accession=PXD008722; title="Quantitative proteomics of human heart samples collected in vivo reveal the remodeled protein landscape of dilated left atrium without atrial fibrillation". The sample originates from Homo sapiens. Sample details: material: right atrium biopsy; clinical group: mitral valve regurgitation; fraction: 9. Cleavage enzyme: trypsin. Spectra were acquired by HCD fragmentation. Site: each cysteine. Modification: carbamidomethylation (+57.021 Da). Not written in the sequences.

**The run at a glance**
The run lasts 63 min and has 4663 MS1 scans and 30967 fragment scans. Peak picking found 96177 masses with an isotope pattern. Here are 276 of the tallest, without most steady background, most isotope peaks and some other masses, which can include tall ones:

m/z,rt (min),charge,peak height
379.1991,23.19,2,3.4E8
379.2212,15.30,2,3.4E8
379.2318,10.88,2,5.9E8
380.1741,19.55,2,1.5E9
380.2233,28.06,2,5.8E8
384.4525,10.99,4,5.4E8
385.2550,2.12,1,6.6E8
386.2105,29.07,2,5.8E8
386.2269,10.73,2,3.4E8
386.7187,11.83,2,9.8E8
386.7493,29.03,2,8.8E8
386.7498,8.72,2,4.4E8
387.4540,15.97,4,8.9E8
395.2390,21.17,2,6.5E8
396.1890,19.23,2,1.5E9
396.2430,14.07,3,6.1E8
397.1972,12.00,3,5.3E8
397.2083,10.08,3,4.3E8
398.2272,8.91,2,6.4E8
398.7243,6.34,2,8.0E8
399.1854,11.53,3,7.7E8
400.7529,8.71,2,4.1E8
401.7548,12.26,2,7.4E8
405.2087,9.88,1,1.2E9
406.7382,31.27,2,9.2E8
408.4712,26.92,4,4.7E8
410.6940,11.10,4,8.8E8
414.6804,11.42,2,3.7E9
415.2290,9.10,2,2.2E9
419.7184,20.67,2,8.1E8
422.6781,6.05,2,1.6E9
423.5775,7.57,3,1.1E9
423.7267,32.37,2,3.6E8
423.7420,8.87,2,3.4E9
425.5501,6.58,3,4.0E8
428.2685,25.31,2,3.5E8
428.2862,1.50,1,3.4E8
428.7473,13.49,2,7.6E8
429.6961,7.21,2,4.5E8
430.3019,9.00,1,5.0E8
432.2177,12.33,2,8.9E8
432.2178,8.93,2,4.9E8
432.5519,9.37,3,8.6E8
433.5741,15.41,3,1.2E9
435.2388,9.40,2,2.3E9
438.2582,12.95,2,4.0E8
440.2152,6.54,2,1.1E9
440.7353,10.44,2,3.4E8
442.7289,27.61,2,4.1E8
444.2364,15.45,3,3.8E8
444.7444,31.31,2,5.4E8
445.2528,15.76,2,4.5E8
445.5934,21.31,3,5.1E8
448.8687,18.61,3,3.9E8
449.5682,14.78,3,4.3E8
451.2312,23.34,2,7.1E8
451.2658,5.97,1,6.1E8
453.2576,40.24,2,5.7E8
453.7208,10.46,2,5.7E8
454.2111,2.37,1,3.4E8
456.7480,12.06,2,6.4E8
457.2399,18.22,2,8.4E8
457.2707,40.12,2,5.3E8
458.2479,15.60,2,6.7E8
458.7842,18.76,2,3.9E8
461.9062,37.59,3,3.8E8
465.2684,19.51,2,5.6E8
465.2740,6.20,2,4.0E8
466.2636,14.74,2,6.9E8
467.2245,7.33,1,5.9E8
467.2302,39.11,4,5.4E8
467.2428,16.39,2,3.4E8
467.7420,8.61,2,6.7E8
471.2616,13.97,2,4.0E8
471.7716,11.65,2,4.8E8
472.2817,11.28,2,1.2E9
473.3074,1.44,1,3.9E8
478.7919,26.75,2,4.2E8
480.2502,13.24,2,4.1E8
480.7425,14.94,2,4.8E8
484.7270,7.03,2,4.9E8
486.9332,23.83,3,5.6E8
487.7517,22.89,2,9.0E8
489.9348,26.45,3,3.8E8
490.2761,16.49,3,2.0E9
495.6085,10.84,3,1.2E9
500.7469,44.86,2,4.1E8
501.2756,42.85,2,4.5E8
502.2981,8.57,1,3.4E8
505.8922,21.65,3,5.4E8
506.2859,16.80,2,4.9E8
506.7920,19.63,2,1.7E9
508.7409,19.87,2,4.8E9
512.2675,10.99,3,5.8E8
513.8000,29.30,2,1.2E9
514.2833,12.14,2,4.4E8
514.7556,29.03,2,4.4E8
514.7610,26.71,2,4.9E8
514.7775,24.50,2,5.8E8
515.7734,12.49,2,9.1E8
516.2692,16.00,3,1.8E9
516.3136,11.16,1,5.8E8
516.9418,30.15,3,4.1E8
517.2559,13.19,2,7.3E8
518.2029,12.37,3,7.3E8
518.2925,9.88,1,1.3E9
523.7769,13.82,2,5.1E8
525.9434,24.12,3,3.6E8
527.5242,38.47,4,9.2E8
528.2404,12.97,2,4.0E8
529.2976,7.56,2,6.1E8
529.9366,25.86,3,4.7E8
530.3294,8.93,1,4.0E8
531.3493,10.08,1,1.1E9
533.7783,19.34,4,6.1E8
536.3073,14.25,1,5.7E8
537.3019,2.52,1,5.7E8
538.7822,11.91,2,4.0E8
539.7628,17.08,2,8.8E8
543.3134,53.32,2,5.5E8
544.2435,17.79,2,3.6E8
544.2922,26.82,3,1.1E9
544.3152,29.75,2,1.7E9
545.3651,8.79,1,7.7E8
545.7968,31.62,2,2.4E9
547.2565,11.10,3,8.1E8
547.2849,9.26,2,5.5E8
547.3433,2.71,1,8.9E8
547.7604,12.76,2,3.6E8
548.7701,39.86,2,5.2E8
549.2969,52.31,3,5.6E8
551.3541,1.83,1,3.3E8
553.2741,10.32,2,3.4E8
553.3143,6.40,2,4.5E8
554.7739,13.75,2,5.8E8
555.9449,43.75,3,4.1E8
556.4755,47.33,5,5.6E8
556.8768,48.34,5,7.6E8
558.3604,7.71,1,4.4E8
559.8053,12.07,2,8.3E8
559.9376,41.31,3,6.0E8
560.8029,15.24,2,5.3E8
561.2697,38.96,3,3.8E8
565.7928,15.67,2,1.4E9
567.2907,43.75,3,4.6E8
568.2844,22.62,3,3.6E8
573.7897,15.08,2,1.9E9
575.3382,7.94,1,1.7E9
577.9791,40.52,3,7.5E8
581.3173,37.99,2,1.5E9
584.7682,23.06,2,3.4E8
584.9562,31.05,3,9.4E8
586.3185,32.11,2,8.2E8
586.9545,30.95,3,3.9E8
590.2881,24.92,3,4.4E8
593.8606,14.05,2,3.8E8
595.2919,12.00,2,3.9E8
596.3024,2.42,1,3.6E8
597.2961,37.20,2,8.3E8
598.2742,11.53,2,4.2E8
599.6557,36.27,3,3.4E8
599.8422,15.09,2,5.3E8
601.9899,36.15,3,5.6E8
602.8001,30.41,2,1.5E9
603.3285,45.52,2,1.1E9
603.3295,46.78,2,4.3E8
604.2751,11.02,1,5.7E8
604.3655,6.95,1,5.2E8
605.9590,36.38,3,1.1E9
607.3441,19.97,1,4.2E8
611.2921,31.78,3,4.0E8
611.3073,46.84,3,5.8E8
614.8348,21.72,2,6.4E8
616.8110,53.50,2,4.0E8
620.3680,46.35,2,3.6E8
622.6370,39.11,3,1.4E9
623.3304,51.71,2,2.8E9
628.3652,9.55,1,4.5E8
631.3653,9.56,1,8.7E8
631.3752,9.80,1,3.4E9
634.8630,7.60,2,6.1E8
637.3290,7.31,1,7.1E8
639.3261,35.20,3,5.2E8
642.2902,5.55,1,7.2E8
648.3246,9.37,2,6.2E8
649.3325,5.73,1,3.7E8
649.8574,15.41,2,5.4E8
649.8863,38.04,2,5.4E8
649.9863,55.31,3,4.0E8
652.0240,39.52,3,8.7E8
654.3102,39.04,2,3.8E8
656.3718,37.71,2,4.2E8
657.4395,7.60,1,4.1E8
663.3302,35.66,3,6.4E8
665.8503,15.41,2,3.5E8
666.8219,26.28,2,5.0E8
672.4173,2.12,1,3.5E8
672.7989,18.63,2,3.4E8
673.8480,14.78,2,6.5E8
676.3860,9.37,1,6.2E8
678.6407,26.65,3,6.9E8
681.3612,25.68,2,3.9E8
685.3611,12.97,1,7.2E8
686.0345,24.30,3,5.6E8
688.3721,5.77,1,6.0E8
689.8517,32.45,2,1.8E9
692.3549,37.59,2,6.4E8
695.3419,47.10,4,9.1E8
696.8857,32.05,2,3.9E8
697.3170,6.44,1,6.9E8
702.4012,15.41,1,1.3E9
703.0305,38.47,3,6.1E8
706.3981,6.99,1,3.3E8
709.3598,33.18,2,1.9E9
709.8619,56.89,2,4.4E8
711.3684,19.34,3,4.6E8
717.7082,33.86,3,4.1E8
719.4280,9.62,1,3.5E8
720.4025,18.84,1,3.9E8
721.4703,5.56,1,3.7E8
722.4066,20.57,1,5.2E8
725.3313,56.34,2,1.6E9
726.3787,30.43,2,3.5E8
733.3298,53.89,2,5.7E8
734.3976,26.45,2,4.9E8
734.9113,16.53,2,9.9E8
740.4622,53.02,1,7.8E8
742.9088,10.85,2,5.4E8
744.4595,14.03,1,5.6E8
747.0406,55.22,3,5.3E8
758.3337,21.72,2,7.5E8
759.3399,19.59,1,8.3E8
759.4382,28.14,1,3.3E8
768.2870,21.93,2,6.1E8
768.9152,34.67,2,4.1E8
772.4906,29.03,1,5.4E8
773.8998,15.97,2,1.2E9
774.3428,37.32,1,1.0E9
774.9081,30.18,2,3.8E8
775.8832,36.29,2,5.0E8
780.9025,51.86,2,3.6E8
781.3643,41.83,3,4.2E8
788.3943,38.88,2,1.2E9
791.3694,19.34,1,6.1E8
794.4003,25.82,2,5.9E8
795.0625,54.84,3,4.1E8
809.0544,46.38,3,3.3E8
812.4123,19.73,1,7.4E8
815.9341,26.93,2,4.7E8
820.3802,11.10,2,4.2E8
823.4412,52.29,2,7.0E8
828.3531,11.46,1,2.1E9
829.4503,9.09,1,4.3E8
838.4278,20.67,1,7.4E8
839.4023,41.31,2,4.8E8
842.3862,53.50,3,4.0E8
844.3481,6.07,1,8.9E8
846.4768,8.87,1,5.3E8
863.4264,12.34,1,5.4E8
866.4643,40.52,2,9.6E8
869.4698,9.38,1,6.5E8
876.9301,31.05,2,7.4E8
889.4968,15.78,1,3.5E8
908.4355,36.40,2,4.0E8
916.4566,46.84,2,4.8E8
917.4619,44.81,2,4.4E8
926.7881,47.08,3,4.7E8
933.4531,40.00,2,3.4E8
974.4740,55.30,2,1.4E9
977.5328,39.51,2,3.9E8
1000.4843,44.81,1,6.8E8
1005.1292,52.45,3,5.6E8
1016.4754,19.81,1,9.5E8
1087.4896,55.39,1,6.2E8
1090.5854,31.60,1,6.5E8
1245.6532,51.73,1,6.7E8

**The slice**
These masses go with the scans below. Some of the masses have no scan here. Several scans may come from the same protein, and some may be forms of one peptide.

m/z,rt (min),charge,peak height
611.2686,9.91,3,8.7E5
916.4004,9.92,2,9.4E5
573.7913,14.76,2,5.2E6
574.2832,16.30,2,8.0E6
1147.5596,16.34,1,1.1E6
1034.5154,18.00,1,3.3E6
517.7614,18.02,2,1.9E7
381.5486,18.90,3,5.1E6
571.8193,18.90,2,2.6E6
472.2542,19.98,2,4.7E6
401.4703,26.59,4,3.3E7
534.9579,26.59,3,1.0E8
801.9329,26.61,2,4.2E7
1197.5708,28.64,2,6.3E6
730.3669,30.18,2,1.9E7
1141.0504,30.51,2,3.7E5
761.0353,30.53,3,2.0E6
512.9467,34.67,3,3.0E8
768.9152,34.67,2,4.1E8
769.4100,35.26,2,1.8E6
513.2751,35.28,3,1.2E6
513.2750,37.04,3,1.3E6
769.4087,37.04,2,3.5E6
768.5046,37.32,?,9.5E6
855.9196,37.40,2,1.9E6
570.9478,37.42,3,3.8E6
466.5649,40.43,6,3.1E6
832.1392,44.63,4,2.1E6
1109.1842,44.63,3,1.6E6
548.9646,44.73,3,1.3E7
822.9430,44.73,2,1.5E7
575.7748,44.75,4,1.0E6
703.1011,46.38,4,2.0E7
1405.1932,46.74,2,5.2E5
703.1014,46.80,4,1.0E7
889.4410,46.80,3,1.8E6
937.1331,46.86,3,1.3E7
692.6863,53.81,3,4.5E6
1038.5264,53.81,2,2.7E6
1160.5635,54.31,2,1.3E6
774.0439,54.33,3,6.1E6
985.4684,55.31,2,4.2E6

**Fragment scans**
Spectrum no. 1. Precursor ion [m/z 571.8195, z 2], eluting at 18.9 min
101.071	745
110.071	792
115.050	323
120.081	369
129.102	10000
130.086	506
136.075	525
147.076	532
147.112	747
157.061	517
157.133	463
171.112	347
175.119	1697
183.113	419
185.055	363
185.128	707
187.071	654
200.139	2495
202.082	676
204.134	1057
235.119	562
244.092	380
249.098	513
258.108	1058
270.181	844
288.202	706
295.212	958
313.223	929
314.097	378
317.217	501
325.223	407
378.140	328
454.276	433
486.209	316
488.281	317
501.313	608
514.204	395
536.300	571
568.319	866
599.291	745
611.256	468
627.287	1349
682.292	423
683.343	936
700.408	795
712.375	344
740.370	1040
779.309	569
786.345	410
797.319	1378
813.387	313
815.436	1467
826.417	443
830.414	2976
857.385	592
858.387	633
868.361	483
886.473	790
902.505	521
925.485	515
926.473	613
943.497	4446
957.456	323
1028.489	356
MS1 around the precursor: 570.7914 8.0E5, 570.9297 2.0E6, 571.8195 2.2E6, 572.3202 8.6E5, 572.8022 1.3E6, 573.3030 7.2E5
Putative IDs:
#1 AKLFDNHLGK | confident
Peak labels:
  129.102 y1-18
  943.497 y8
  830.414 y7
  200.139 b2
  204.134 y2
  295.212 b3-18
  683.343 y6
  313.223 b3
  568.319 y5
  110.071 imm. H
  147.112 y1
  926.473 y8-17
  536.300 y9^2+
  925.485 y8-18
  130.086 y1-17
  317.217 y3
  826.417 b7
  454.276 y4
  183.113 b2-17
  514.204 FDNH internal
  120.081 imm. F
  813.387 y7-17

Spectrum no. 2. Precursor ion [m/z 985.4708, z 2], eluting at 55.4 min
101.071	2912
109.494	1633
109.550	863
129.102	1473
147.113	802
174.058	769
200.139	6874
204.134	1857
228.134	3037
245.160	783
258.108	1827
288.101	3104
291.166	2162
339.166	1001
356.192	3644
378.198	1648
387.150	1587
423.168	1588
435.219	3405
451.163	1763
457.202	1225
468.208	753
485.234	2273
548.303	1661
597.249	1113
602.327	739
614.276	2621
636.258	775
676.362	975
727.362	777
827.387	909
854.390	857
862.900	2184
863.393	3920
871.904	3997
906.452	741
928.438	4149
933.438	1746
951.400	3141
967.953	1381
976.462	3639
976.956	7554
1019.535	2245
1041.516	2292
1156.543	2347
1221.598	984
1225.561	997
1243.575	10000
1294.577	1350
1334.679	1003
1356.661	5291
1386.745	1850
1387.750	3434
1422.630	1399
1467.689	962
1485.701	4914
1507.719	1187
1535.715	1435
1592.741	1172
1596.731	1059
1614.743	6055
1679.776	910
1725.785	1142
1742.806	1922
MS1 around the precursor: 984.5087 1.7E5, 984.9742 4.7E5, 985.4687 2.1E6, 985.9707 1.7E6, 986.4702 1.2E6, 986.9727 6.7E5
Putative IDs:
#1 NLQEEISDLTEQLGSSGK + a sodium ion in place of a proton (+21.982 Da) (site open) | probable
Peak labels:
  1243.575 y12
  976.956 p-17^2+
  200.139 a2
  1614.743 y15
  1356.661 y13
  1485.701 y14
  928.438 y17^2+
  871.904 y16^2+
  863.393 y16-17^2+
  356.192 b3
  976.462 p-18^2+
  435.219 y5
  951.400 b8
  228.134 b2
  101.071 imm. Q
  614.276 b5
  1156.543 y11
  485.234 b4
  1019.535 y10
  862.900 y16-18^2+
  291.166 y3
  1742.806 y16
  204.134 y2
  258.108 QE internal
  548.303 y6
  378.198 y4
  387.150 QEE internal
  129.102 y1-18
  1535.715 b13
  1422.630 b12
  1294.577 b11
  1507.719 a13
  1592.741 b14
  1725.785 y16-17
  597.249 b5-17
  1596.731 y15-18
  339.166 b3-17
  1225.561 y12-18
  676.362 y7
  1467.689 y14-18
  1679.776 b15
  147.113 y1
  727.362 b6
  468.208 b4-17
  906.452 y9

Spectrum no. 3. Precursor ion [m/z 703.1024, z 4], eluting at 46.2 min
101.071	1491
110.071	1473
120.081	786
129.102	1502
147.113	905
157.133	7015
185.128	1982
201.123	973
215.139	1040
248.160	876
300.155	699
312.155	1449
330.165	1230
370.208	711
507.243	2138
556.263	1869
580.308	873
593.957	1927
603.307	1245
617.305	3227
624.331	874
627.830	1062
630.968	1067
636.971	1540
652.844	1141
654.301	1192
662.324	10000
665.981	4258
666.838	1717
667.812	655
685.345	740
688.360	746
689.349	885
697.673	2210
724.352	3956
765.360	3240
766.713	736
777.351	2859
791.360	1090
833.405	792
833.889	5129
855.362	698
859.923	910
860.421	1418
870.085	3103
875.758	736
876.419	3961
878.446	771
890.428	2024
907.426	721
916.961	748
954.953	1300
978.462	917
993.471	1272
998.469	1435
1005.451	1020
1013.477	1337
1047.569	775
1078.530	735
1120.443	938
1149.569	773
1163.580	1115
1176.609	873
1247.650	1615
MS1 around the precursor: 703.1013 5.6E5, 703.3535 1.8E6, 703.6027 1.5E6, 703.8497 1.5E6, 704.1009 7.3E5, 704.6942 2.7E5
Putative IDs:
#1 ALQEAHQQ(+0.98)ALDDLQAEEDKVNTLTK | unlikely
#2 ALQEAHQ(+0.98)QALDDLQAEEDKVNTLTK | unlikely
#3 ALQ(+0.98)EAHQQALDDLQAEEDKVNTLTK | unlikely
The site of the modification is ambiguous.
Peak labels (best match):
  157.133 a2
  185.128 b2
  1247.650 y11
  129.102 y1-18
  101.071 imm. Q
  110.071 imm. H
  860.421 y15^2+ isotope
  978.462 b9
  859.923 y15^2+
  147.113 y1
  248.160 y2
  624.331 y11^2+
  1176.609 y10
  1047.569 y9
  688.360 y12^2+
  685.345 y24^4+
  875.758 y23^3+
  907.426 b8

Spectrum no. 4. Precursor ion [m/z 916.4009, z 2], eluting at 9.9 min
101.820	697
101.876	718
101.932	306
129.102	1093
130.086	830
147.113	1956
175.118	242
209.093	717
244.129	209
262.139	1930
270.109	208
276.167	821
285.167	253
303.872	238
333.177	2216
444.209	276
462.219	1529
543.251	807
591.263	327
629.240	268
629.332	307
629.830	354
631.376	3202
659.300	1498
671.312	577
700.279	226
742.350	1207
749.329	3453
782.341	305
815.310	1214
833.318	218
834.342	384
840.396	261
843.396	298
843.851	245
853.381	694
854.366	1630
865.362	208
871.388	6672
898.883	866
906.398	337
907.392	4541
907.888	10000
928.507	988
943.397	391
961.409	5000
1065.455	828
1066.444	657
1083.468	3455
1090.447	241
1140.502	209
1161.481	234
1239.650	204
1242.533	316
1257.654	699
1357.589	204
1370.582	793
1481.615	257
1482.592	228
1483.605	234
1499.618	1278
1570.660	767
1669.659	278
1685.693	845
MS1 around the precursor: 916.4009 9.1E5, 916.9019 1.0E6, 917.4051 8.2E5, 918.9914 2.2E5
Putative IDs:
#1 QREEQAEPDGTEEADK | confident
Peak labels:
  907.888 p-17^2+
  871.388 b7
  961.409 y9
  907.392 p-18^2+
  1083.468 b9
  749.329 y7
  333.177 y3
  147.113 y1
  262.139 y2
  854.366 b7-17
  462.219 y4
  1499.618 b13
  742.350 b6
  129.102 y1-18
  1685.693 b15
  130.086 y1-17
  1065.455 b9-18
  543.251 b4
  1370.582 b12
  1570.660 b14
  853.381 b7-18
  1066.444 b9-17
  671.312 b5
  943.397 y9-18
  834.342 b15-18^2+
  591.263 y5
  843.396 a7
  444.209 y4-18
  629.240 PDGTEE internal
  1481.615 b13-18
  285.167 b2
  843.851 y15-17^2+
  1090.447 y10
  1483.605 b13-17 isotope
  1161.481 y11
  1482.592 b13-17
  1140.502 b10
  244.129 y2-18
  270.109 PDG internal

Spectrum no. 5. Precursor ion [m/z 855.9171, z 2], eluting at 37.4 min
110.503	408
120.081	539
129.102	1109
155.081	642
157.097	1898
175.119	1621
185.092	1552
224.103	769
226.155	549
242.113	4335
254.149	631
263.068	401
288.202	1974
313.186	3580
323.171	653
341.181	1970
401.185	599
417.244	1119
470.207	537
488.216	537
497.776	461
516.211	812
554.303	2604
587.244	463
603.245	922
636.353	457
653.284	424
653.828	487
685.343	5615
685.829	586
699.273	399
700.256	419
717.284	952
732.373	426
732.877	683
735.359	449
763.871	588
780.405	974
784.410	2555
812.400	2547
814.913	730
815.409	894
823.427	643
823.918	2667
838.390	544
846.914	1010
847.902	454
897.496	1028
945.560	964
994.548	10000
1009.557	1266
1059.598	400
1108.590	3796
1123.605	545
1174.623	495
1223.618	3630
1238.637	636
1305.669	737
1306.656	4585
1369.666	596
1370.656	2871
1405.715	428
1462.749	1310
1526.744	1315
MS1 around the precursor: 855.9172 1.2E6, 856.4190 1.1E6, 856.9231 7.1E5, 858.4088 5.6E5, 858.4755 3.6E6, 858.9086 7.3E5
Putative IDs:
#1 SPGVM(+15.99)DNPLVMHQ(+0.98)LR | confident
Peak labels:
  994.548 y8
  685.343 y5
  1306.656 y11-64
  242.113 b3
  1108.590 y9
  1223.618 y10
  313.186 a4
  1370.656 y11
  823.918 p-64^2+
  554.303 y4
  784.410 y6
  812.400 y14^2+
  288.202 y2
  341.181 b4
  157.097 a2
  175.119 y1
  185.092 b2
  1526.744 y13
  1462.749 y13-64
  417.244 y3
  897.496 y7
  846.914 p-18^2+
  780.405 y14-64^2+
  717.284 b7
  603.245 b6
  516.211 PGVM(+15.99)D internal
  224.103 b3-18
  323.171 b4-18
  155.081 PG internal
  254.149 PGV internal
  401.185 PGVM(+15.99) internal
  763.871 y13^2+
  685.829 y11^2+
  488.216 b5
  470.207 b5-18
  653.828 y11-64^2+
  497.776 y8^2+
  735.359 y12^2+
  1405.715 y12-64
  653.284 b7-64
  700.256 b7-17
  263.068 M(+15.99)D internal
  699.273 b7-18

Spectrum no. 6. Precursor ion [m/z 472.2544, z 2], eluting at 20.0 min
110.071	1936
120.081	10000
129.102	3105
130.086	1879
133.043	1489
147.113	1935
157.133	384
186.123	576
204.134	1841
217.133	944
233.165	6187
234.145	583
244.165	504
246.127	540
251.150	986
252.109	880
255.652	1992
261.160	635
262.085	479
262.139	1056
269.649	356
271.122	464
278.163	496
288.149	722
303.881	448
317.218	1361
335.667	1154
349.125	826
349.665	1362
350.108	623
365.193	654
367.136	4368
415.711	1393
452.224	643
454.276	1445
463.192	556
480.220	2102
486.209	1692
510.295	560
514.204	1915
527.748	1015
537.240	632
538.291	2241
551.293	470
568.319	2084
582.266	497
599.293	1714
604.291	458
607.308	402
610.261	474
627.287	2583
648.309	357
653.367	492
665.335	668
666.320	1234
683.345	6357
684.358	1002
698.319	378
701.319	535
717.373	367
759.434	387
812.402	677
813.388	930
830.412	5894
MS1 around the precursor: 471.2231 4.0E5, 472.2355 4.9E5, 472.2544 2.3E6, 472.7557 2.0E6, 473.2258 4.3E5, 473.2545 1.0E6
Relative to scan 1, the neutral mass is about 199.13 Da lighter. The peaks in common include that scan's y1, y2, y3, y4, y5, y6 and y7. Shifted by that mass: that scan's b7 to 627.287 (b5 here).
Putative IDs:
#1 LFDNHLGK | confident
Peak labels:
  120.081 imm. F
  683.345 y6
  233.165 a2
  830.412 y7
  367.136 DNH internal
  129.102 y1-18
  627.287 b5
  480.220 DNHL internal
  568.319 y5
  110.071 imm. H
  147.113 y1
  514.204 FDNH internal
  130.086 y1-17
  204.134 y2
  599.293 a5
  454.276 y4
  415.711 y7^2+
  317.218 y3
  666.320 y6-17
  251.150 HL internal
  813.388 y7-17
  252.109 NH internal
  812.402 y7-18
  665.335 y6-18
  365.193 NHL internal
  261.160 b2
  186.123 y2-18
  610.261 b5-17
  551.293 y5-17
Likely also present: MRIHCLENVDK/3 at m/z 472.24, with y2 262.139, b2 288.149, b4 538.291, y5 604.291, b5 698.319, y6 717.373

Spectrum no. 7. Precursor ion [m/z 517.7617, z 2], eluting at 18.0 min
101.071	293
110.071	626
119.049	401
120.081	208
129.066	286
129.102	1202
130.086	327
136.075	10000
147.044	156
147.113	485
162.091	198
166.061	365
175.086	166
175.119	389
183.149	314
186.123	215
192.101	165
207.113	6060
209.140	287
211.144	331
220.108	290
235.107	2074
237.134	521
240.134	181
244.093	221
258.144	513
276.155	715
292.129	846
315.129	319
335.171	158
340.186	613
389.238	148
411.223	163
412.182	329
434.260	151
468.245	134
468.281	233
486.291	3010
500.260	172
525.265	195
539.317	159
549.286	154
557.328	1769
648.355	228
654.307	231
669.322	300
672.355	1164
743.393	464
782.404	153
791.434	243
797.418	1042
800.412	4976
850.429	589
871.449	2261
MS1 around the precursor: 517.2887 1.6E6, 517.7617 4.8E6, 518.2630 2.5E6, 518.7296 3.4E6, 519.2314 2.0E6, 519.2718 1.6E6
Putative IDs:
#1 YAGADAPIEK | confident
Peak labels:
  136.075 imm. Y
  207.113 a2
  800.412 y8
  486.291 y4
  871.449 y9
  235.107 b2
  557.328 y5
  129.102 y1-18
  672.355 y6
  292.129 b3
  276.155 y2
  340.186 PIE internal
  258.144 y2-18
  147.113 y1
  743.393 y7
  211.144 PI internal
  130.086 y1-17
  315.129 AGAD internal
  183.149 PI-28 internal
  101.071 AG-28 internal
  129.066 AG internal
  468.281 y4-18
  244.093 GAD internal
  411.223 APIE internal
  539.317 y5-18
  782.404 y8-18
  389.238 y3

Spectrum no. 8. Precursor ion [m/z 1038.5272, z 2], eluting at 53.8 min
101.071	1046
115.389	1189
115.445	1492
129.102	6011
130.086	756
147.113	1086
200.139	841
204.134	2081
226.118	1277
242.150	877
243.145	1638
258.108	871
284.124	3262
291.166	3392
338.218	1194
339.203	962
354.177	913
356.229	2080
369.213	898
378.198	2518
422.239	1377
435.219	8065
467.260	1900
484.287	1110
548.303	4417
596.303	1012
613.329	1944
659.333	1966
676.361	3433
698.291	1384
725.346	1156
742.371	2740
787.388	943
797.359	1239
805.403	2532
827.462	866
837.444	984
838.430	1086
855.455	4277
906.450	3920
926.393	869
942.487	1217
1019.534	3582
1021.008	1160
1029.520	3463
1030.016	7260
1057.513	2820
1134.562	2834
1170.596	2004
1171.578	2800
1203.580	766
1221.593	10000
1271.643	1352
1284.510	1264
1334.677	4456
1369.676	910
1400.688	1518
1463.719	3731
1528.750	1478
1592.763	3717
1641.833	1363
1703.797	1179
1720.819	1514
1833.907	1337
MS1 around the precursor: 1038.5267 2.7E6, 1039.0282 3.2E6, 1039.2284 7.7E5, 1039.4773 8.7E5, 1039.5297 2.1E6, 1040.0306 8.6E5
Against scan 2, this peptide measures about 106.11 Da heavier. The peaks in common include scan 2's y2, y3, y4, y5, y6, y7, y9 and y10. Moved by the same mass: scan 2's b8 to 1057.513 (b9 here), b11 to 1400.688 (b12 here), b12 to 1528.750 (b13 here), b13 to 1641.833 (b14 here), y15 to 1720.819 (y16 here).
Putative IDs:
#1 KNLQEEISDLTEQLGSSGK | confident
Peak labels:
  1221.593 y12
  435.219 y5
  1030.016 p-17^2+
  129.102 y1-18
  1334.677 y13
  548.303 y6
  855.455 b7
  906.450 y9
  1463.719 y14
  1592.763 y15
  1019.534 y10
  1029.520 p-18^2+
  676.361 y7
  291.166 y3
  1134.562 y11
  1057.513 b9
  742.371 b6
  805.403 y8
  378.198 y4
  204.134 y2
  356.229 b3
  1170.596 b10
  659.333 y7-17
  613.329 b5
  467.260 b4-17
  243.145 b2
  1400.688 b12
  1720.819 y16
  1528.750 b13
  1641.833 b14
  1271.643 b11
  1833.907 y17
  226.118 b2-17
  942.487 b8
  338.218 b3-18
  1703.797 y16-17
  725.346 b6-17
  484.287 b4
  147.113 y1
  838.430 b7-17
  101.071 imm. Q
  596.303 b5-17
  837.444 b7-18
  339.203 b3-17
  787.388 y8-18
  242.150 LQ internal
  258.108 QE internal
  827.462 a7
  1203.580 y12-18
  130.086 y1-17

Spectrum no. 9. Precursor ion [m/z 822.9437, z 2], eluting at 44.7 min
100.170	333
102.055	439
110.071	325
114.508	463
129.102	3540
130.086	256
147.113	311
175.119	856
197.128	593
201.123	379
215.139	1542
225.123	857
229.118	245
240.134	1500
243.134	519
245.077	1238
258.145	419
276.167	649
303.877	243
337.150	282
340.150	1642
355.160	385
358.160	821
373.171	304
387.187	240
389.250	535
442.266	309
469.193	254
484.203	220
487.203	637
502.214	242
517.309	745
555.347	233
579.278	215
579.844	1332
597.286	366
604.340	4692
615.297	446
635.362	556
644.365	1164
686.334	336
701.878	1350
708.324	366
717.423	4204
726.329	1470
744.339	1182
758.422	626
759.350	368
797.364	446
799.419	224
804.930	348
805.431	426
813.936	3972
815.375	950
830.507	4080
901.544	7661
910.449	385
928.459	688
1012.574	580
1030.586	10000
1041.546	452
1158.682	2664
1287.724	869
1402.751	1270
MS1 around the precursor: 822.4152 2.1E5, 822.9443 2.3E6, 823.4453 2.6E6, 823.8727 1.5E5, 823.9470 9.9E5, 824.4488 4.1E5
Putative IDs:
#1 Q(+0.98)LDEKEALISQLTR | confident
Peak labels:
  1030.586 y9
  901.544 y8
  604.340 y5
  717.423 y6
  830.507 y7
  813.936 p-18^2+
  1158.682 y10
  340.150 b3-18
  215.139 a2
  240.134 EK-18 internal
  726.329 b6-18
  701.878 y12^2+
  579.844 y10^2+
  1402.751 y12
  245.077 DE internal
  744.339 b6
  644.365 y11^2+
  815.375 b7
  1287.724 y11
  225.123 b2-18
  175.119 y1
  358.160 b3
  517.309 y4
  928.459 b8
  276.167 y2
  487.203 b4
  758.422 y13^2+
  1012.574 y9-18
  635.362 y11-18^2+
  389.250 y3
  243.134 b2
  1041.546 b9
  615.297 b5
  797.364 b7-18
  102.055 a1
  258.145 EK internal
  910.449 b8-18
  355.160 DEK-18 internal
  201.123 IS internal
  597.286 b5-18
  442.266 y8-18^2+
  373.171 DEK internal
  469.193 b4-18
  229.118 LD internal
  502.214 DEKE internal
  387.187 EKE internal

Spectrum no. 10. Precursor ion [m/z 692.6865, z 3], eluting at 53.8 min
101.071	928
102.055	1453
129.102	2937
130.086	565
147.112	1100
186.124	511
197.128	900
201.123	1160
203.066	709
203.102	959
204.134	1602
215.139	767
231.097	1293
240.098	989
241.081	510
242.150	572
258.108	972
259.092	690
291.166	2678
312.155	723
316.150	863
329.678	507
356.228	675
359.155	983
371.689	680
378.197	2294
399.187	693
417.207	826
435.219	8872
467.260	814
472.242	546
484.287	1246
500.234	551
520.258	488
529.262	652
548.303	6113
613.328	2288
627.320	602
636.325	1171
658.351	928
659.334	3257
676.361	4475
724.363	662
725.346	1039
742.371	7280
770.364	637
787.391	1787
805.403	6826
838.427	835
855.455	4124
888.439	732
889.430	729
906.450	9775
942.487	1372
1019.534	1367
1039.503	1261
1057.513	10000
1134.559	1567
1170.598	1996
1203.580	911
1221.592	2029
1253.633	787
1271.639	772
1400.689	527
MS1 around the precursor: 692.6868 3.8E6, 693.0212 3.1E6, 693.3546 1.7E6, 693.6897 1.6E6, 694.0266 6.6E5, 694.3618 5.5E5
Same neutral mass as scan 8, at another charge and at about the same time. The peaks in common include that scan's y5, y6, y7, y8, y9, y10, y11 and y12.
Putative IDs:
#1 KNLQEEISDLTEQLGSSGK | confident
Peak labels:
  1057.513 b9
  906.450 y9
  435.219 y5
  742.371 b6
  805.403 y8
  548.303 y6
  676.361 y7
  855.455 b7
  659.334 y7-17
  129.102 y1-18
  291.166 y3
  378.197 y4
  613.328 b5
  1221.592 y12
  1170.598 b10
  787.391 y8-18
  204.134 y2
  1134.559 y11
  102.055 imm. E
  942.487 b8
  1019.534 y10
  231.097 TE internal
  1039.503 b9-18
  484.287 b4
  636.325 b11^2+
  201.123 IS internal
  147.112 y1
  725.346 b6-17
  240.098 QE-18 internal
  359.155 TEQ internal
  258.108 QE internal
  203.102 TE-28 internal
  658.351 y7-18
  101.071 imm. Q
  1203.580 y12-18
  197.128 LT-18 internal
  316.150 ISD internal
  838.427 b7-17
  417.207 y5-18
  467.260 b4-17
  1253.633 b11-18
  1271.639 b11
  215.139 LT internal
  888.439 y9-18
  889.430 y9-17
  203.066 SD internal
  259.092 EE internal
  371.689 b6^2+
  356.228 b3
  724.363 b6-18
  529.262 b9^2+
  627.320 b11-18^2+
  242.150 LQ internal
  130.086 y1-17
  500.234 LQEE internal
  472.242 LTEQ internal
  1400.689 b12
  186.124 y2-18
  241.081 EE-18 internal
  329.678 y7-18^2+
  520.258 b9-18^2+

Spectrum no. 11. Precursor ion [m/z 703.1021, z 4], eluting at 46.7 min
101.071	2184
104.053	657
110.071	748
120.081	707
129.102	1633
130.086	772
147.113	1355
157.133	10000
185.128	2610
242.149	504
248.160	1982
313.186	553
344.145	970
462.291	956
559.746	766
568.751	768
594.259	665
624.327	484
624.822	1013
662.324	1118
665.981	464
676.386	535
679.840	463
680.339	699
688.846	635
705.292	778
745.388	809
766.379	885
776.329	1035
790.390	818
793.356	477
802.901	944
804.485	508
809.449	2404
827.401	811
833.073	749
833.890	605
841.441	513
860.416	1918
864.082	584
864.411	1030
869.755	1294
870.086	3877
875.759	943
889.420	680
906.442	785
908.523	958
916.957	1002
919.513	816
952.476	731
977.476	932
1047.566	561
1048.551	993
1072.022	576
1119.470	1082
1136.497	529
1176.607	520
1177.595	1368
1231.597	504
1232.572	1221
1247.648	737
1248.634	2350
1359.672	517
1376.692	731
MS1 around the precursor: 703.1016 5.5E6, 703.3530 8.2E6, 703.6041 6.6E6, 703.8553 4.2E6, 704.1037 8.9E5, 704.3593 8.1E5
Putative IDs:
#1 ALQEAHQQALDDLQAEEDKVN(+0.98)TLTK | probable
Peak labels:
  157.133 a2
  185.128 b2
  1248.634 y11
  101.071 imm. Q
  248.160 y2
  860.416 y15^2+
  129.102 y1-18
  1177.595 y10
  147.113 y1
  624.822 y11^2+
  916.957 y16^2+
  1048.551 y9
  344.145 LDD internal
  462.291 y4
  802.901 y14^2+
  875.759 y23^3+
  977.476 b9
  766.379 y20^3+
  919.513 y8
  745.388 y13^2+
  906.442 b8
  130.086 y1-17
  833.073 y22^3+
  110.071 imm. H
  952.476 y17^2+
  1376.692 y12
  680.339 y12-17^2+
  889.420 b8-17
  688.846 y12^2+
  1072.022 y19-17^2+
  313.186 b3
  676.386 y6
  1359.672 y12-17
  804.485 y7
  1231.597 y11-17
  242.149 LQ internal
  679.840 y12-18^2+

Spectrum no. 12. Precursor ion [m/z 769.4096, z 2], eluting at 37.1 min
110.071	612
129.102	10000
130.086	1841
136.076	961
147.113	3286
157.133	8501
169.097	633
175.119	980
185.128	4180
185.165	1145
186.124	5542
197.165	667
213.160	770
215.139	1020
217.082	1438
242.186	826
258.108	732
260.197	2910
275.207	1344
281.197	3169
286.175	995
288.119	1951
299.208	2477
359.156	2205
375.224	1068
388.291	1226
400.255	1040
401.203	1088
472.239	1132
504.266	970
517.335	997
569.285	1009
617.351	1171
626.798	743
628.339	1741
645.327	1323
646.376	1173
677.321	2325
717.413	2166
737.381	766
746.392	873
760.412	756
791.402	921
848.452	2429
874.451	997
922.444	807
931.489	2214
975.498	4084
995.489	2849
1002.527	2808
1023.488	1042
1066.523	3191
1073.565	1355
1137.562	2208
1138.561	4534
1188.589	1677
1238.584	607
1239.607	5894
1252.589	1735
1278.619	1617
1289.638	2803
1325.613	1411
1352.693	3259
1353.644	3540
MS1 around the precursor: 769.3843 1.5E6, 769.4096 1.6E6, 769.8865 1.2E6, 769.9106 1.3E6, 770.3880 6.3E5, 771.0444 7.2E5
Putative IDs:
#1 GKLTYTQQ(+0.98)LEDLK | probable
#2 GKLTYTQ(+0.98)QLEDLK | unlikely
The site of the modification is ambiguous.
Peak labels (best match):
  129.102 y1-18
  1239.607 y10
  186.124 b2
  1138.561 y9
  975.498 y8
  147.113 y1
  1352.693 y11
  281.197 b3-18
  260.197 y2
  299.208 b3
  359.156 TQQ(+0.98) internal
  130.086 y1-17
  1278.619 b11
  617.351 y5
  472.239 TQQ(+0.98)L internal
  375.224 y3
  400.255 b4
  874.451 y7
  504.266 y4
  136.076 imm. Y
  746.392 y6
  242.186 y2-18
  169.097 b2-17

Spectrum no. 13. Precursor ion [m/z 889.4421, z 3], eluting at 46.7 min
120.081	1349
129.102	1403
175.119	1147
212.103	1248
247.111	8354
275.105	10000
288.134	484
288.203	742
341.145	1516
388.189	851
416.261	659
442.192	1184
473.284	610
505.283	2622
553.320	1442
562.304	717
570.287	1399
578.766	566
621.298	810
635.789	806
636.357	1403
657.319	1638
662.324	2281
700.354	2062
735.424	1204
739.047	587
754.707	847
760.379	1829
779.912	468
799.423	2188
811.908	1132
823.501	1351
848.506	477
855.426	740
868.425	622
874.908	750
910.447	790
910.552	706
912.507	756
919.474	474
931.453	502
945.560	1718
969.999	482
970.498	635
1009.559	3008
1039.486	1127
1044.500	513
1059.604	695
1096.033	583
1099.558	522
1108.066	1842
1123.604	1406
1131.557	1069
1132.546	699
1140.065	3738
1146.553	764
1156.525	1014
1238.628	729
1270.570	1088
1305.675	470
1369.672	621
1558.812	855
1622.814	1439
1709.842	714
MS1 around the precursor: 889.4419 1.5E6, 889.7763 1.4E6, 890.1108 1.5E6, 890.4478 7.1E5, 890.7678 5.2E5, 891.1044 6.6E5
Putative IDs: unknown

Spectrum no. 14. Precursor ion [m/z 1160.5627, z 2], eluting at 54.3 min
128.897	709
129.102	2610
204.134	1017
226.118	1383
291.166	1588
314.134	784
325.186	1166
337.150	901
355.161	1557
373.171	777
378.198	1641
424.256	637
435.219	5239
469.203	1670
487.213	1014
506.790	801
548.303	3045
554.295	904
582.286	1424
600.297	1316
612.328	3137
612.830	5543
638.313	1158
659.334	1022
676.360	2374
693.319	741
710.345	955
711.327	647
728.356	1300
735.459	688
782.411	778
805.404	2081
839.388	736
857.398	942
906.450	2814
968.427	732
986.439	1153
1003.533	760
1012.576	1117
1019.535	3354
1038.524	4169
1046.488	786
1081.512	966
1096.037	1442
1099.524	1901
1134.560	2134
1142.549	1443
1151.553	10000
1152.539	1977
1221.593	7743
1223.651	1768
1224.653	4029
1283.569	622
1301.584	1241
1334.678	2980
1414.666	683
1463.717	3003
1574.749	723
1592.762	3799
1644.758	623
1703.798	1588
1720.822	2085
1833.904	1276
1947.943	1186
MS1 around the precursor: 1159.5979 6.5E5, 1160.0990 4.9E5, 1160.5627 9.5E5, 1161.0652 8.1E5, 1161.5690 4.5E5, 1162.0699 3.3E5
Compared with scan 8, the neutral mass is about 244.07 Da heavier. Recurring here: that scan's y10, y11, y12, y13, y14, y15, y16 and y17. Moved by the same mass: scan 8's b2 to 487.213 (b4 here), b3 to 600.297 (b5 here), b4 to 728.356 (b6 here), b5 to 857.398 (b7 here), b6 to 986.439 (b8 here).
Putative IDs:
#1 EN(+0.98)KNLQEEISDLTEQLGSSGK | confident
Peak labels:
  1151.553 p-18^2+
  1221.593 y12
  435.219 y5
  1038.524 y19^2+
  1592.762 y15
  1019.535 y10
  548.303 y6
  1463.717 y14
  1334.678 y13
  906.450 y9
  129.102 y1-18
  676.360 y7
  1134.560 y11
  1720.822 y16
  805.404 y8
  1099.524 b9
  469.203 b4-18
  378.198 y4
  291.166 y3
  1703.798 y16-17
  355.161 b3-18
  1096.037 y20^2+
  582.286 b5-18
  600.297 b5
  728.356 b6
  1833.904 y17
  1301.584 b11
  1947.943 y18
  986.439 b8
  659.334 y7-17
  204.134 y2
  487.213 b4
  1081.512 b9-18
  710.345 b6-18
  857.398 b7
  373.171 b3
  839.388 b7-18
  968.427 b8-18
  1574.749 y15-18
  1414.666 b12
  711.327 b6-17
  1644.758 b14
  1283.569 b11-18

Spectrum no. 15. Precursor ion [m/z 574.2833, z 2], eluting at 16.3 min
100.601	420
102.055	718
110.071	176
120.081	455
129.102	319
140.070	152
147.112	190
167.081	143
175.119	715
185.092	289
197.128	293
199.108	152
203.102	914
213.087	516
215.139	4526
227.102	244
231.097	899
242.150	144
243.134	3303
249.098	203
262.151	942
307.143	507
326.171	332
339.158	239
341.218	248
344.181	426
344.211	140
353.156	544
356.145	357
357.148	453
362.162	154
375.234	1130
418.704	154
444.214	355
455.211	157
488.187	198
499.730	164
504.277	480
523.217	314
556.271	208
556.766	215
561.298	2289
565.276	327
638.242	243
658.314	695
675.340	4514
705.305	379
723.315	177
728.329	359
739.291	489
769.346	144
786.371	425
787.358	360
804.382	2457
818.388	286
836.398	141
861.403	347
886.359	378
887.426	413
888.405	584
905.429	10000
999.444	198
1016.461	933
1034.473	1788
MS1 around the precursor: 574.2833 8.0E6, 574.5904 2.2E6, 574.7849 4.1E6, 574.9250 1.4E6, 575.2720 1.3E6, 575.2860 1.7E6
Putative IDs:
#1 LQ(+0.98)TENGELSR | confident
Peak labels:
  905.429 y8
  215.139 a2
  675.340 y6
  243.134 b2
  804.382 y7
  561.298 y5
  1034.473 y9
  375.234 y3
  262.151 y2
  1016.461 y9-18
  203.102 Q(+0.98)T-28 internal
  231.097 Q(+0.98)T internal
  102.055 imm. E
  175.119 y1
  658.314 y6-17
  888.405 y8-17
  213.087 Q(+0.98)T-18 internal
  504.277 y4
  344.181 b3
  786.371 y7-18
  887.426 y8-18
  787.358 y7-17
  444.214 y8-18^2+
  326.171 b3-18
  565.276 p-18^2+
  455.211 b4-18

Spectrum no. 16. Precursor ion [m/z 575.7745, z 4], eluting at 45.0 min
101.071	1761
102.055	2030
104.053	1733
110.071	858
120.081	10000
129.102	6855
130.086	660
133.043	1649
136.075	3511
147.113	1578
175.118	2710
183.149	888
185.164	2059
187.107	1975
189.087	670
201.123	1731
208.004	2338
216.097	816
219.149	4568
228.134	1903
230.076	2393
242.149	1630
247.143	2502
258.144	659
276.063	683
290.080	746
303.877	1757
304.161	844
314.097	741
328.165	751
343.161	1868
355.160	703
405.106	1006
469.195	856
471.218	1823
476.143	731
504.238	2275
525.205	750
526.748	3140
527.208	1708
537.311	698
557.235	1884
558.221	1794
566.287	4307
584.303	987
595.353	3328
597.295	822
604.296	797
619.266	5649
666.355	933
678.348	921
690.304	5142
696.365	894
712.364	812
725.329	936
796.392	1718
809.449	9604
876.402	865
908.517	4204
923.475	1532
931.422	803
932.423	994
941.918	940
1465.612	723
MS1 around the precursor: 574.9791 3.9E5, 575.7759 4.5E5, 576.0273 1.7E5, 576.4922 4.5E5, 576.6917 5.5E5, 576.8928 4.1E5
Putative IDs:
#1 NDLQLQVQAEQDNLADAEER as its M+1 isotope | probable
Peak labels:
  619.266 y5
  690.304 y6
  566.287 b5-18
  175.118 y1
  230.076 b2
  504.238 y4
  102.055 imm. E
  343.161 b3
  471.218 b4
  101.071 imm. Q
  584.303 b5
  304.161 y2
  712.364 b6

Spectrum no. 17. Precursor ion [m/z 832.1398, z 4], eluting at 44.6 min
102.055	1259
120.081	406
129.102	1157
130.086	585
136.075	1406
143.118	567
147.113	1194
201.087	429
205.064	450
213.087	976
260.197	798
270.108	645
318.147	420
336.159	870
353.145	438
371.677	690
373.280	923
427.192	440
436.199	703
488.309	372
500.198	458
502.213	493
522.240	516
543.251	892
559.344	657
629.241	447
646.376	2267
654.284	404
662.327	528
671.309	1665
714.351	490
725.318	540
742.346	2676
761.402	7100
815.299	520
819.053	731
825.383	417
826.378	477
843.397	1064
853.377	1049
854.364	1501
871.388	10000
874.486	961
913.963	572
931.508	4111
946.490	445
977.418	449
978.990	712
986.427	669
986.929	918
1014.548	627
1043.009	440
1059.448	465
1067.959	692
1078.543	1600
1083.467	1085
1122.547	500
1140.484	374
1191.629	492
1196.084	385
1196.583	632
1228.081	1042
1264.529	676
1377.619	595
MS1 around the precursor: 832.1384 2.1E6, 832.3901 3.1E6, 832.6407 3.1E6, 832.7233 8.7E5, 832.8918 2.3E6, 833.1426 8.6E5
Compared with scan 4, the neutral mass is about 1493.74 Da heavier. The peaks in common include scan 4's b4, b5, b6, b7, b9, b10 and y1.
Putative IDs:
#1 QREEQAEPDGTEEADKSAYLM(+15.99)GLN(+0.98)SADLLK | confident
Peak labels:
  871.388 b7
  761.402 y7
  931.508 y9
  742.346 b6
  646.376 y6
  671.309 b5
  1078.543 y10
  854.364 b7-17
  136.075 imm. Y
  102.055 imm. E
  147.113 y1
  129.102 y1-18
  1083.467 b9
  843.397 a7
  853.377 b7-18
  1228.081 y23^2+
  213.087 PD internal
  874.486 y8
  373.280 y3
  986.929 b18^2+ isotope
  543.251 b4
  336.159 b5^2+
  260.197 y2
  819.053 y23^3+
  436.199 b7^2+
  1067.959 b19^2+
  371.677 b6^2+
  986.427 b18^2+
  559.344 y5
  270.108 PDG internal
  1196.583 y23-64^2+ isotope
  1014.548 y10-64
  130.086 y1-17
  913.963 y17^2+
  725.318 b6-17
  1191.629 y11
  714.351 a6
  1059.448 b19-17^2+
  500.198 PDGTE internal
  205.064 M(+15.99)G internal
  977.418 b18-18^2+
  629.241 PDGTEE internal
  427.192 b7-18^2+
  1043.009 y19^2+
  201.087 AE internal
  318.147 LM(+15.99)G internal
  654.284 b5-17
  1196.084 y23-64^2+
  1140.484 b10
  488.309 y4

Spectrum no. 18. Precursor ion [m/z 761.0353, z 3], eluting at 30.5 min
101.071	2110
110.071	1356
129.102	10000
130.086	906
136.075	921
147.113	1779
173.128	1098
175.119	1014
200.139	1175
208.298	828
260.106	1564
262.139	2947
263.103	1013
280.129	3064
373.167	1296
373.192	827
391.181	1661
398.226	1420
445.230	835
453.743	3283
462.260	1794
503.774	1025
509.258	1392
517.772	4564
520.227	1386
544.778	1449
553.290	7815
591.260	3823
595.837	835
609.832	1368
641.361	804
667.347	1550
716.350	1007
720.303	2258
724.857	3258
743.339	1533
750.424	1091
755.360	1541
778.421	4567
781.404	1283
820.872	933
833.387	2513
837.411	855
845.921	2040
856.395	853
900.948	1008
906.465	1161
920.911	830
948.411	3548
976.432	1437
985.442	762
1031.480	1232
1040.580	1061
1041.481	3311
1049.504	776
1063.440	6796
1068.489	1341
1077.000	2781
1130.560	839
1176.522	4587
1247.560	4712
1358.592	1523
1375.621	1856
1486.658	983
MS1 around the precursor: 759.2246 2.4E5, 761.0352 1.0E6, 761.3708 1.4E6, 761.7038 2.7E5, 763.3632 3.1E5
Putative IDs:
#1 KALQEAHQQALDDLQ(+0.98)AEEDK | confident
Peak labels:
  129.102 y1-18
  553.290 b10^2+
  1063.440 y9
  1247.560 y11
  1176.522 y10
  778.421 b7
  517.772 b9^2+
  591.260 y5
  948.411 y8
  1041.481 y18^2+
  453.743 b8^2+
  724.857 b13^2+
  262.139 y2
  1077.000 y19^2+
  833.387 y7
  720.303 y6
  101.071 imm. Q
  845.921 b15^2+
  1375.621 y12
  147.113 y1
  391.181 y3
  667.347 b12^2+
  755.360 p-17^3+
  743.339 y13-18^2+
  1358.592 y12-17
  544.778 b10-17^2+
  976.432 y17-17^2+
  509.258 b9-17^2+
  520.227 y4
  609.832 b11^2+
  110.071 imm. H
  1068.489 y19-17^2+
  373.167 y3-18
  781.404 b14^2+
  200.139 b2
  750.424 a7
  716.350 b13-17^2+
  1486.658 y13-17
  820.872 y14^2+
  130.086 y1-17
  837.411 b15-17^2+
  856.395 y15^2+
  445.230 b8-17^2+
  920.911 y16^2+
  641.361 b6

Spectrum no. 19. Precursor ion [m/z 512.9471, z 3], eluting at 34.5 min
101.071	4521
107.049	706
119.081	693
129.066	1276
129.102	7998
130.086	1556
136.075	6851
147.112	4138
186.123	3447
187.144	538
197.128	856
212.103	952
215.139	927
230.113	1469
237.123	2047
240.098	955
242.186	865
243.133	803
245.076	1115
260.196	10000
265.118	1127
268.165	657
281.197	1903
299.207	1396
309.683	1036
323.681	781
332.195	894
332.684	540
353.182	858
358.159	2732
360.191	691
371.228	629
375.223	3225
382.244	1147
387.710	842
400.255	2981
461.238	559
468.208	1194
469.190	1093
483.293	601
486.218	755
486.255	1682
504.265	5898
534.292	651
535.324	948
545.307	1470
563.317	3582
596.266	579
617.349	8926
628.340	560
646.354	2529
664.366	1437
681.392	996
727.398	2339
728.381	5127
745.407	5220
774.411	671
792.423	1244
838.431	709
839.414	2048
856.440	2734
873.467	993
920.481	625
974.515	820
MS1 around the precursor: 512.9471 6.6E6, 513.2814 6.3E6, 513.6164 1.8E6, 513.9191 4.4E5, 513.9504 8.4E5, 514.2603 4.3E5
Compared with scan 12, the neutral mass is about 0.99 Da lighter. The peaks in common include that scan's b2, b3, b4, y1, y2, y3, y4 and y5. Shifted by that mass: scan 12's y6 to 745.407, y7 to 873.467, y8 to 974.515.
Putative IDs:
#1 GKLTYTQQLEDLK | confident
Peak labels:
  260.196 y2
  617.349 y5
  129.102 y1-18
  136.075 imm. Y
  504.265 y4
  745.407 y6
  728.381 y6-17
  101.071 imm. Q
  147.112 y1
  563.317 b5
  186.123 b2
  375.223 y3
  400.255 b4
  856.440 y7-17
  358.159 LED internal
  646.354 b6-18
  727.398 y6-18
  237.123 TY-28 internal
  281.197 b3-18
  486.255 y4-18
  130.086 y1-17
  545.307 b5-18
  230.113 TQ internal
  664.366 b6
  299.207 b3
  792.423 b7
  382.244 b4-18
  265.118 TY internal
  245.076 ED internal
  873.467 y7
  212.103 TQ-18 internal
  535.324 a5
  215.139 LT internal
  242.186 y2-18
  197.128 LT-18 internal
  387.710 b7-18^2+
  974.515 y8
  243.133 LE internal
  323.681 b6-18^2+
  486.218 QLED internal
  774.411 b7-18
  920.481 b8
  332.684 b6^2+
  187.144 LT-28 internal

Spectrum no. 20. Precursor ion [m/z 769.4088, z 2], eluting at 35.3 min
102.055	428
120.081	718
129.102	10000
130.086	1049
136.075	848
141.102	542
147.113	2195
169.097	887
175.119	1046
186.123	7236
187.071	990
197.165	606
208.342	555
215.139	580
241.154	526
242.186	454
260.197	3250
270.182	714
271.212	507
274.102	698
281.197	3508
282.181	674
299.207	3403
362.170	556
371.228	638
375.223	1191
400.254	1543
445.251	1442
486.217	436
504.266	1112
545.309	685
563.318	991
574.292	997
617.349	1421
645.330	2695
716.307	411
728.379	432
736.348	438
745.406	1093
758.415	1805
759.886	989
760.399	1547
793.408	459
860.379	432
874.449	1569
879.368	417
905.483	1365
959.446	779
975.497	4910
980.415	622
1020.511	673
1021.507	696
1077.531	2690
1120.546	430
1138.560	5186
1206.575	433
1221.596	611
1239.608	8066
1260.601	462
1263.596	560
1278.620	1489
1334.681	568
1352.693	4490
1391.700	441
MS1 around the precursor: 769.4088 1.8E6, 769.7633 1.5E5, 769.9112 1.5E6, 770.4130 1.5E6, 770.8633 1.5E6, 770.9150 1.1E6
Same precursor as scan 12, but 2 min earlier. A modification may sit on another residue here, which would move the fragments between the two sites. Recurring here: scan 12's y3, y4, y5, y7, y8, y9, y10 and y11.
Putative IDs:
#1 GKLTYTQ(+0.98)QLEDLK | confident
Peak labels:
  129.102 y1-18
  1239.608 y10
  186.123 b2
  1138.560 y9
  975.497 y8
  1352.693 y11
  281.197 b3-18
  299.207 b3
  260.197 y2
  147.113 y1
  874.449 y7
  760.399 p-18^2+
  400.254 b4
  1278.620 b11
  617.349 y5
  375.223 y3
  504.266 y4
  745.406 y6
  130.086 y1-17
  563.318 b5
  169.097 b2-17
  136.075 imm. Y
  545.309 b5-18
  282.181 b3-17
  1221.596 y10-18
  215.139 LT internal
  1334.681 y11-18
  271.212 a3
  1260.601 b11-18
  793.408 b7
  242.186 y2-18
  1391.700 b12
  486.217 QLED internal
  728.379 y6-17
  1120.546 y9-18
  102.055 imm. E

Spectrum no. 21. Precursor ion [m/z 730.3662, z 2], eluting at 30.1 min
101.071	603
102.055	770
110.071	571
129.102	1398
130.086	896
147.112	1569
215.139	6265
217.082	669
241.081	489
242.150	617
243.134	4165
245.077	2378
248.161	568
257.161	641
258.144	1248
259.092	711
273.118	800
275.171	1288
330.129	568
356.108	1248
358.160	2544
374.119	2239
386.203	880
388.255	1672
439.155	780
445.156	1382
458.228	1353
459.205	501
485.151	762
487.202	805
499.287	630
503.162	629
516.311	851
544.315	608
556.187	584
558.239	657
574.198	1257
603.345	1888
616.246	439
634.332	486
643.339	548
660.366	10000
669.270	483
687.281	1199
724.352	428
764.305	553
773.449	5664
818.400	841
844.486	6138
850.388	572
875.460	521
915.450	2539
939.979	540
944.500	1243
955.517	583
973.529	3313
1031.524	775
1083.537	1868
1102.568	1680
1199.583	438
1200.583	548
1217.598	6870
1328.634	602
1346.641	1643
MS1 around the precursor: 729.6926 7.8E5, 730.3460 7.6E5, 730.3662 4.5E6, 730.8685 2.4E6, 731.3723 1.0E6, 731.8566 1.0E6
Putative IDs:
#1 IEDEQ(+0.98)ALGSQLQK | confident
Peak labels:
  660.366 y6
  1217.598 y11
  215.139 a2
  844.486 y8
  773.449 y7
  243.134 b2
  973.529 y9
  358.160 b3
  245.077 ED internal
  374.119 EDE internal
  603.345 y5
  1102.568 y10
  388.255 y3
  1346.641 y12
  147.112 y1
  129.102 y1-18
  445.156 DEQ(+0.98)A internal
  275.171 y2
  258.144 y2-17
  356.108 EDE-18 internal
  687.281 b6
  130.086 y1-17
  386.203 LGSQ internal
  516.311 y4
  487.202 b4
  273.118 GSQ internal
  102.055 imm. E
  259.092 EQ(+0.98) internal
  217.082 ED-28 internal
  257.161 y2-18
  499.287 y4-17
  503.162 EDEQ(+0.98) internal
  242.150 QL internal
  101.071 imm. Q
  1328.634 y12-18
  955.517 y9-18
  330.129 EQ(+0.98)A internal
  643.339 y6-17
  1200.583 y11-18 isotope
  459.205 a4
  241.081 EQ(+0.98)-18 internal
  669.270 b6-18
  616.246 b5
  1199.583 y11-18

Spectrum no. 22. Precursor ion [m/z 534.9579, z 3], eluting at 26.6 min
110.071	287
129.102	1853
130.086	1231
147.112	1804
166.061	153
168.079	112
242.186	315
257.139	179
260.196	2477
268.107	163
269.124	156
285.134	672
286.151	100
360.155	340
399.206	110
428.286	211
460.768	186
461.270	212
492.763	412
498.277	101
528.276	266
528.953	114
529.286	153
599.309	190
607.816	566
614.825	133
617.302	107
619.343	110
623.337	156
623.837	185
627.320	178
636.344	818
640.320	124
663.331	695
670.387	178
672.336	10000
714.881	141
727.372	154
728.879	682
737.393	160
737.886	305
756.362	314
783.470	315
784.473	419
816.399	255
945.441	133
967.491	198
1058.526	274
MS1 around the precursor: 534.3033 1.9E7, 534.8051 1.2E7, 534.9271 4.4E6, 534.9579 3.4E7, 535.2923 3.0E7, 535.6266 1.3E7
Putative IDs:
#1 ERLEAQTRPFDLK | confident
Peak labels:
  672.336 b11^2+
  260.196 y2
  129.102 y1-18
  147.112 y1
  130.086 y1-17
  663.331 b11-18^2+
  728.879 b12^2+
  492.763 b8^2+
  360.155 PFD internal
  242.186 y2-18
  528.276 b4
  967.491 b8-17
  599.309 b5
  269.124 b2-17
  727.372 b6
  529.286 p-17^3+
  614.825 b10^2+
  528.953 p-18^3+
  619.343 y5
  286.151 b2
Likely also present: FHINQPALK/2 at m/z 534.30, with b2 285.134, y4 428.286, b5 640.320, y6 670.387, y7 783.470

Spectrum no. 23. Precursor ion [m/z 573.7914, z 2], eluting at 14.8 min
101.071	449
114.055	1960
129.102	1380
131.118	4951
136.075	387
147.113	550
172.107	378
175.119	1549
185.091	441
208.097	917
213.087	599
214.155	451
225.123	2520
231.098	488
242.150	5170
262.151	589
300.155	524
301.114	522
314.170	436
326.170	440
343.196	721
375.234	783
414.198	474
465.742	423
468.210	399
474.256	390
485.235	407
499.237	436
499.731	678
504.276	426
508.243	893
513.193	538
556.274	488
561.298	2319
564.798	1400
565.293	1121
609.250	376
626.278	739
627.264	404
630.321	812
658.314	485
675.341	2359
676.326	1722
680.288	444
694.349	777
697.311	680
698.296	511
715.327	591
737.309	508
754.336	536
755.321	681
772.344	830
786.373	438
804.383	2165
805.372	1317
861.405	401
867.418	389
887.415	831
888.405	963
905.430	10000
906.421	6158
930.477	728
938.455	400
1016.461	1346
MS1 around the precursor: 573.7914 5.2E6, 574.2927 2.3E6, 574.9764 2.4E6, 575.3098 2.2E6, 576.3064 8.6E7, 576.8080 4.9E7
Relative to scan 15, this peptide measures about 0.98 Da lighter. Shared peaks include scan 15's y1, y2, y3, y4, y5, y6, y7 and y8. Shifted by that mass: scan 15's b2 to 242.150, b3 to 343.196.
Putative IDs:
#1 LQTENGELSR | confident
Peak labels:
  905.430 y8
  242.150 b2
  225.123 b2-17
  675.341 y6
  561.298 y5
  804.383 y7
  175.119 y1
  1016.461 y9-17
  888.405 y8-17
  508.243 y9-18^2+
  887.415 y8-18
  772.344 b7
  375.234 y3
  626.278 b6-17
  343.196 b3
  755.321 b7-17
  213.087 TE-18 internal
  262.151 y2
  754.336 b7-18
  300.155 GEL internal
  301.114 ENG internal
  231.098 TE internal
  658.314 y6-17
  414.198 NGEL internal
  214.155 a2
  101.071 imm. Q
  326.170 b3-17
  786.373 y7-18
  504.276 y4
  867.418 b8-18

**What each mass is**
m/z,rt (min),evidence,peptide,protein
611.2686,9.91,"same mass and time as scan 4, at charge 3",QREEQAEPDGTEEADK,MYH7
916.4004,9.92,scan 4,QREEQAEPDGTEEADK,MYH7
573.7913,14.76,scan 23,LQTENGELSR,MYH7
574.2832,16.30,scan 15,LQ(+0.98)TENGELSR,MYH7
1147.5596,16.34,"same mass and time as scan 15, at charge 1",LQ(+0.98)TENGELSR,MYH7
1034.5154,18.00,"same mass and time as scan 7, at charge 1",YAGADAPIEK,MYH7
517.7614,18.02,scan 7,YAGADAPIEK,MYH7
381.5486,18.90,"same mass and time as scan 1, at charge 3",AKLFDNHLGK,MYH7
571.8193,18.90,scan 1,AKLFDNHLGK,MYH7
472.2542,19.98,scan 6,LFDNHLGK,MYH7
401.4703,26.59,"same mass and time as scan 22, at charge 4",ERLEAQTRPFDLK,MYH7
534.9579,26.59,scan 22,ERLEAQTRPFDLK,MYH7
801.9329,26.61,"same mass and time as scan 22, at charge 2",ERLEAQTRPFDLK,MYH7
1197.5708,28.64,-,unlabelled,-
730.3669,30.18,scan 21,IEDEQ(+0.98)ALGSQLQK,MYH7
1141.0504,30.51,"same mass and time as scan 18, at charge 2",KALQEAHQQALDDLQ(+0.98)AEEDK,MYH7 (or a close relative)
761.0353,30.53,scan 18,KALQEAHQQALDDLQ(+0.98)AEEDK,MYH7 (or a close relative)
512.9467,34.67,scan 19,GKLTYTQQLEDLK,MYH7
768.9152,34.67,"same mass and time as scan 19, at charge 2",GKLTYTQQLEDLK,MYH7
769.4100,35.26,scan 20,GKLTYTQ(+0.98)QLEDLK,MYH7
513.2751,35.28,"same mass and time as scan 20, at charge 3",GKLTYTQ(+0.98)QLEDLK,MYH7
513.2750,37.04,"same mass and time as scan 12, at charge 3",GKLTYTQQ(+0.98)LEDLK (site uncertain),MYH7
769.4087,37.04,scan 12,GKLTYTQQ(+0.98)LEDLK (site uncertain),MYH7
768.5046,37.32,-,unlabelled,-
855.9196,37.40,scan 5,SPGVM(+15.99)DNPLVMHQ(+0.98)LR,MYH7
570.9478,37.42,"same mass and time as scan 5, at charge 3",SPGVM(+15.99)DNPLVMHQ(+0.98)LR,MYH7
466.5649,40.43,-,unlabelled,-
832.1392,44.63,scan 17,QREEQAEPDGTEEADKSAYLM(+15.99)GLN(+0.98)SADLLK,MYH7
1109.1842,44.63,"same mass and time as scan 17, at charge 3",QREEQAEPDGTEEADKSAYLM(+15.99)GLN(+0.98)SADLLK,MYH7
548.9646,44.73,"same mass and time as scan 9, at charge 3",Q(+0.98)LDEKEALISQLTR,MYH7
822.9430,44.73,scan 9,Q(+0.98)LDEKEALISQLTR,MYH7
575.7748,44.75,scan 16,NDLQLQVQAEQDNLADAEER as its M+1 isotope,MYH7
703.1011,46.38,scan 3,ALQEAHQQ(+0.98)ALDDLQAEEDKVNTLTK (site uncertain),MYH7
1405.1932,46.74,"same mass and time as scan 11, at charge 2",ALQEAHQQALDDLQAEEDKVN(+0.98)TLTK,MYH7
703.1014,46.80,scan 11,ALQEAHQQALDDLQAEEDKVN(+0.98)TLTK,MYH7
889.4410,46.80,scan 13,unlabelled,-
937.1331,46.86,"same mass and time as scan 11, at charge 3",ALQEAHQQALDDLQAEEDKVN(+0.98)TLTK,MYH7
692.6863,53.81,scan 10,KNLQEEISDLTEQLGSSGK,MYH7
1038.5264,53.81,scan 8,KNLQEEISDLTEQLGSSGK,MYH7
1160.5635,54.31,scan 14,EN(+0.98)KNLQEEISDLTEQLGSSGK,MYH7
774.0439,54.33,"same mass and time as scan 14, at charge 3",EN(+0.98)KNLQEEISDLTEQLGSSGK,MYH7
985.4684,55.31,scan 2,"NLQEEISDLTEQLGSSGK and a sodium ion in place of a proton (+21.982 Da), position not fixed by the fragments",MYH7

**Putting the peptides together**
- Scans 1, 2, 3, 4, 5, 6, 7, 8, 9, 10, 11, 12, 14, 15, 16, 17, 18, 19, 20, 21, 22 and 23: 17 peptides of Myosin-7 (MYH7, P12883). These scans cover residues 22-34, 368-397, 550-559, 624-633, 680-694, 885-904, 997-1022, 1094-1106, 1280-1316 and 1501-1521 of its 1935 residues. 1 of the peptides could also come from a close relative.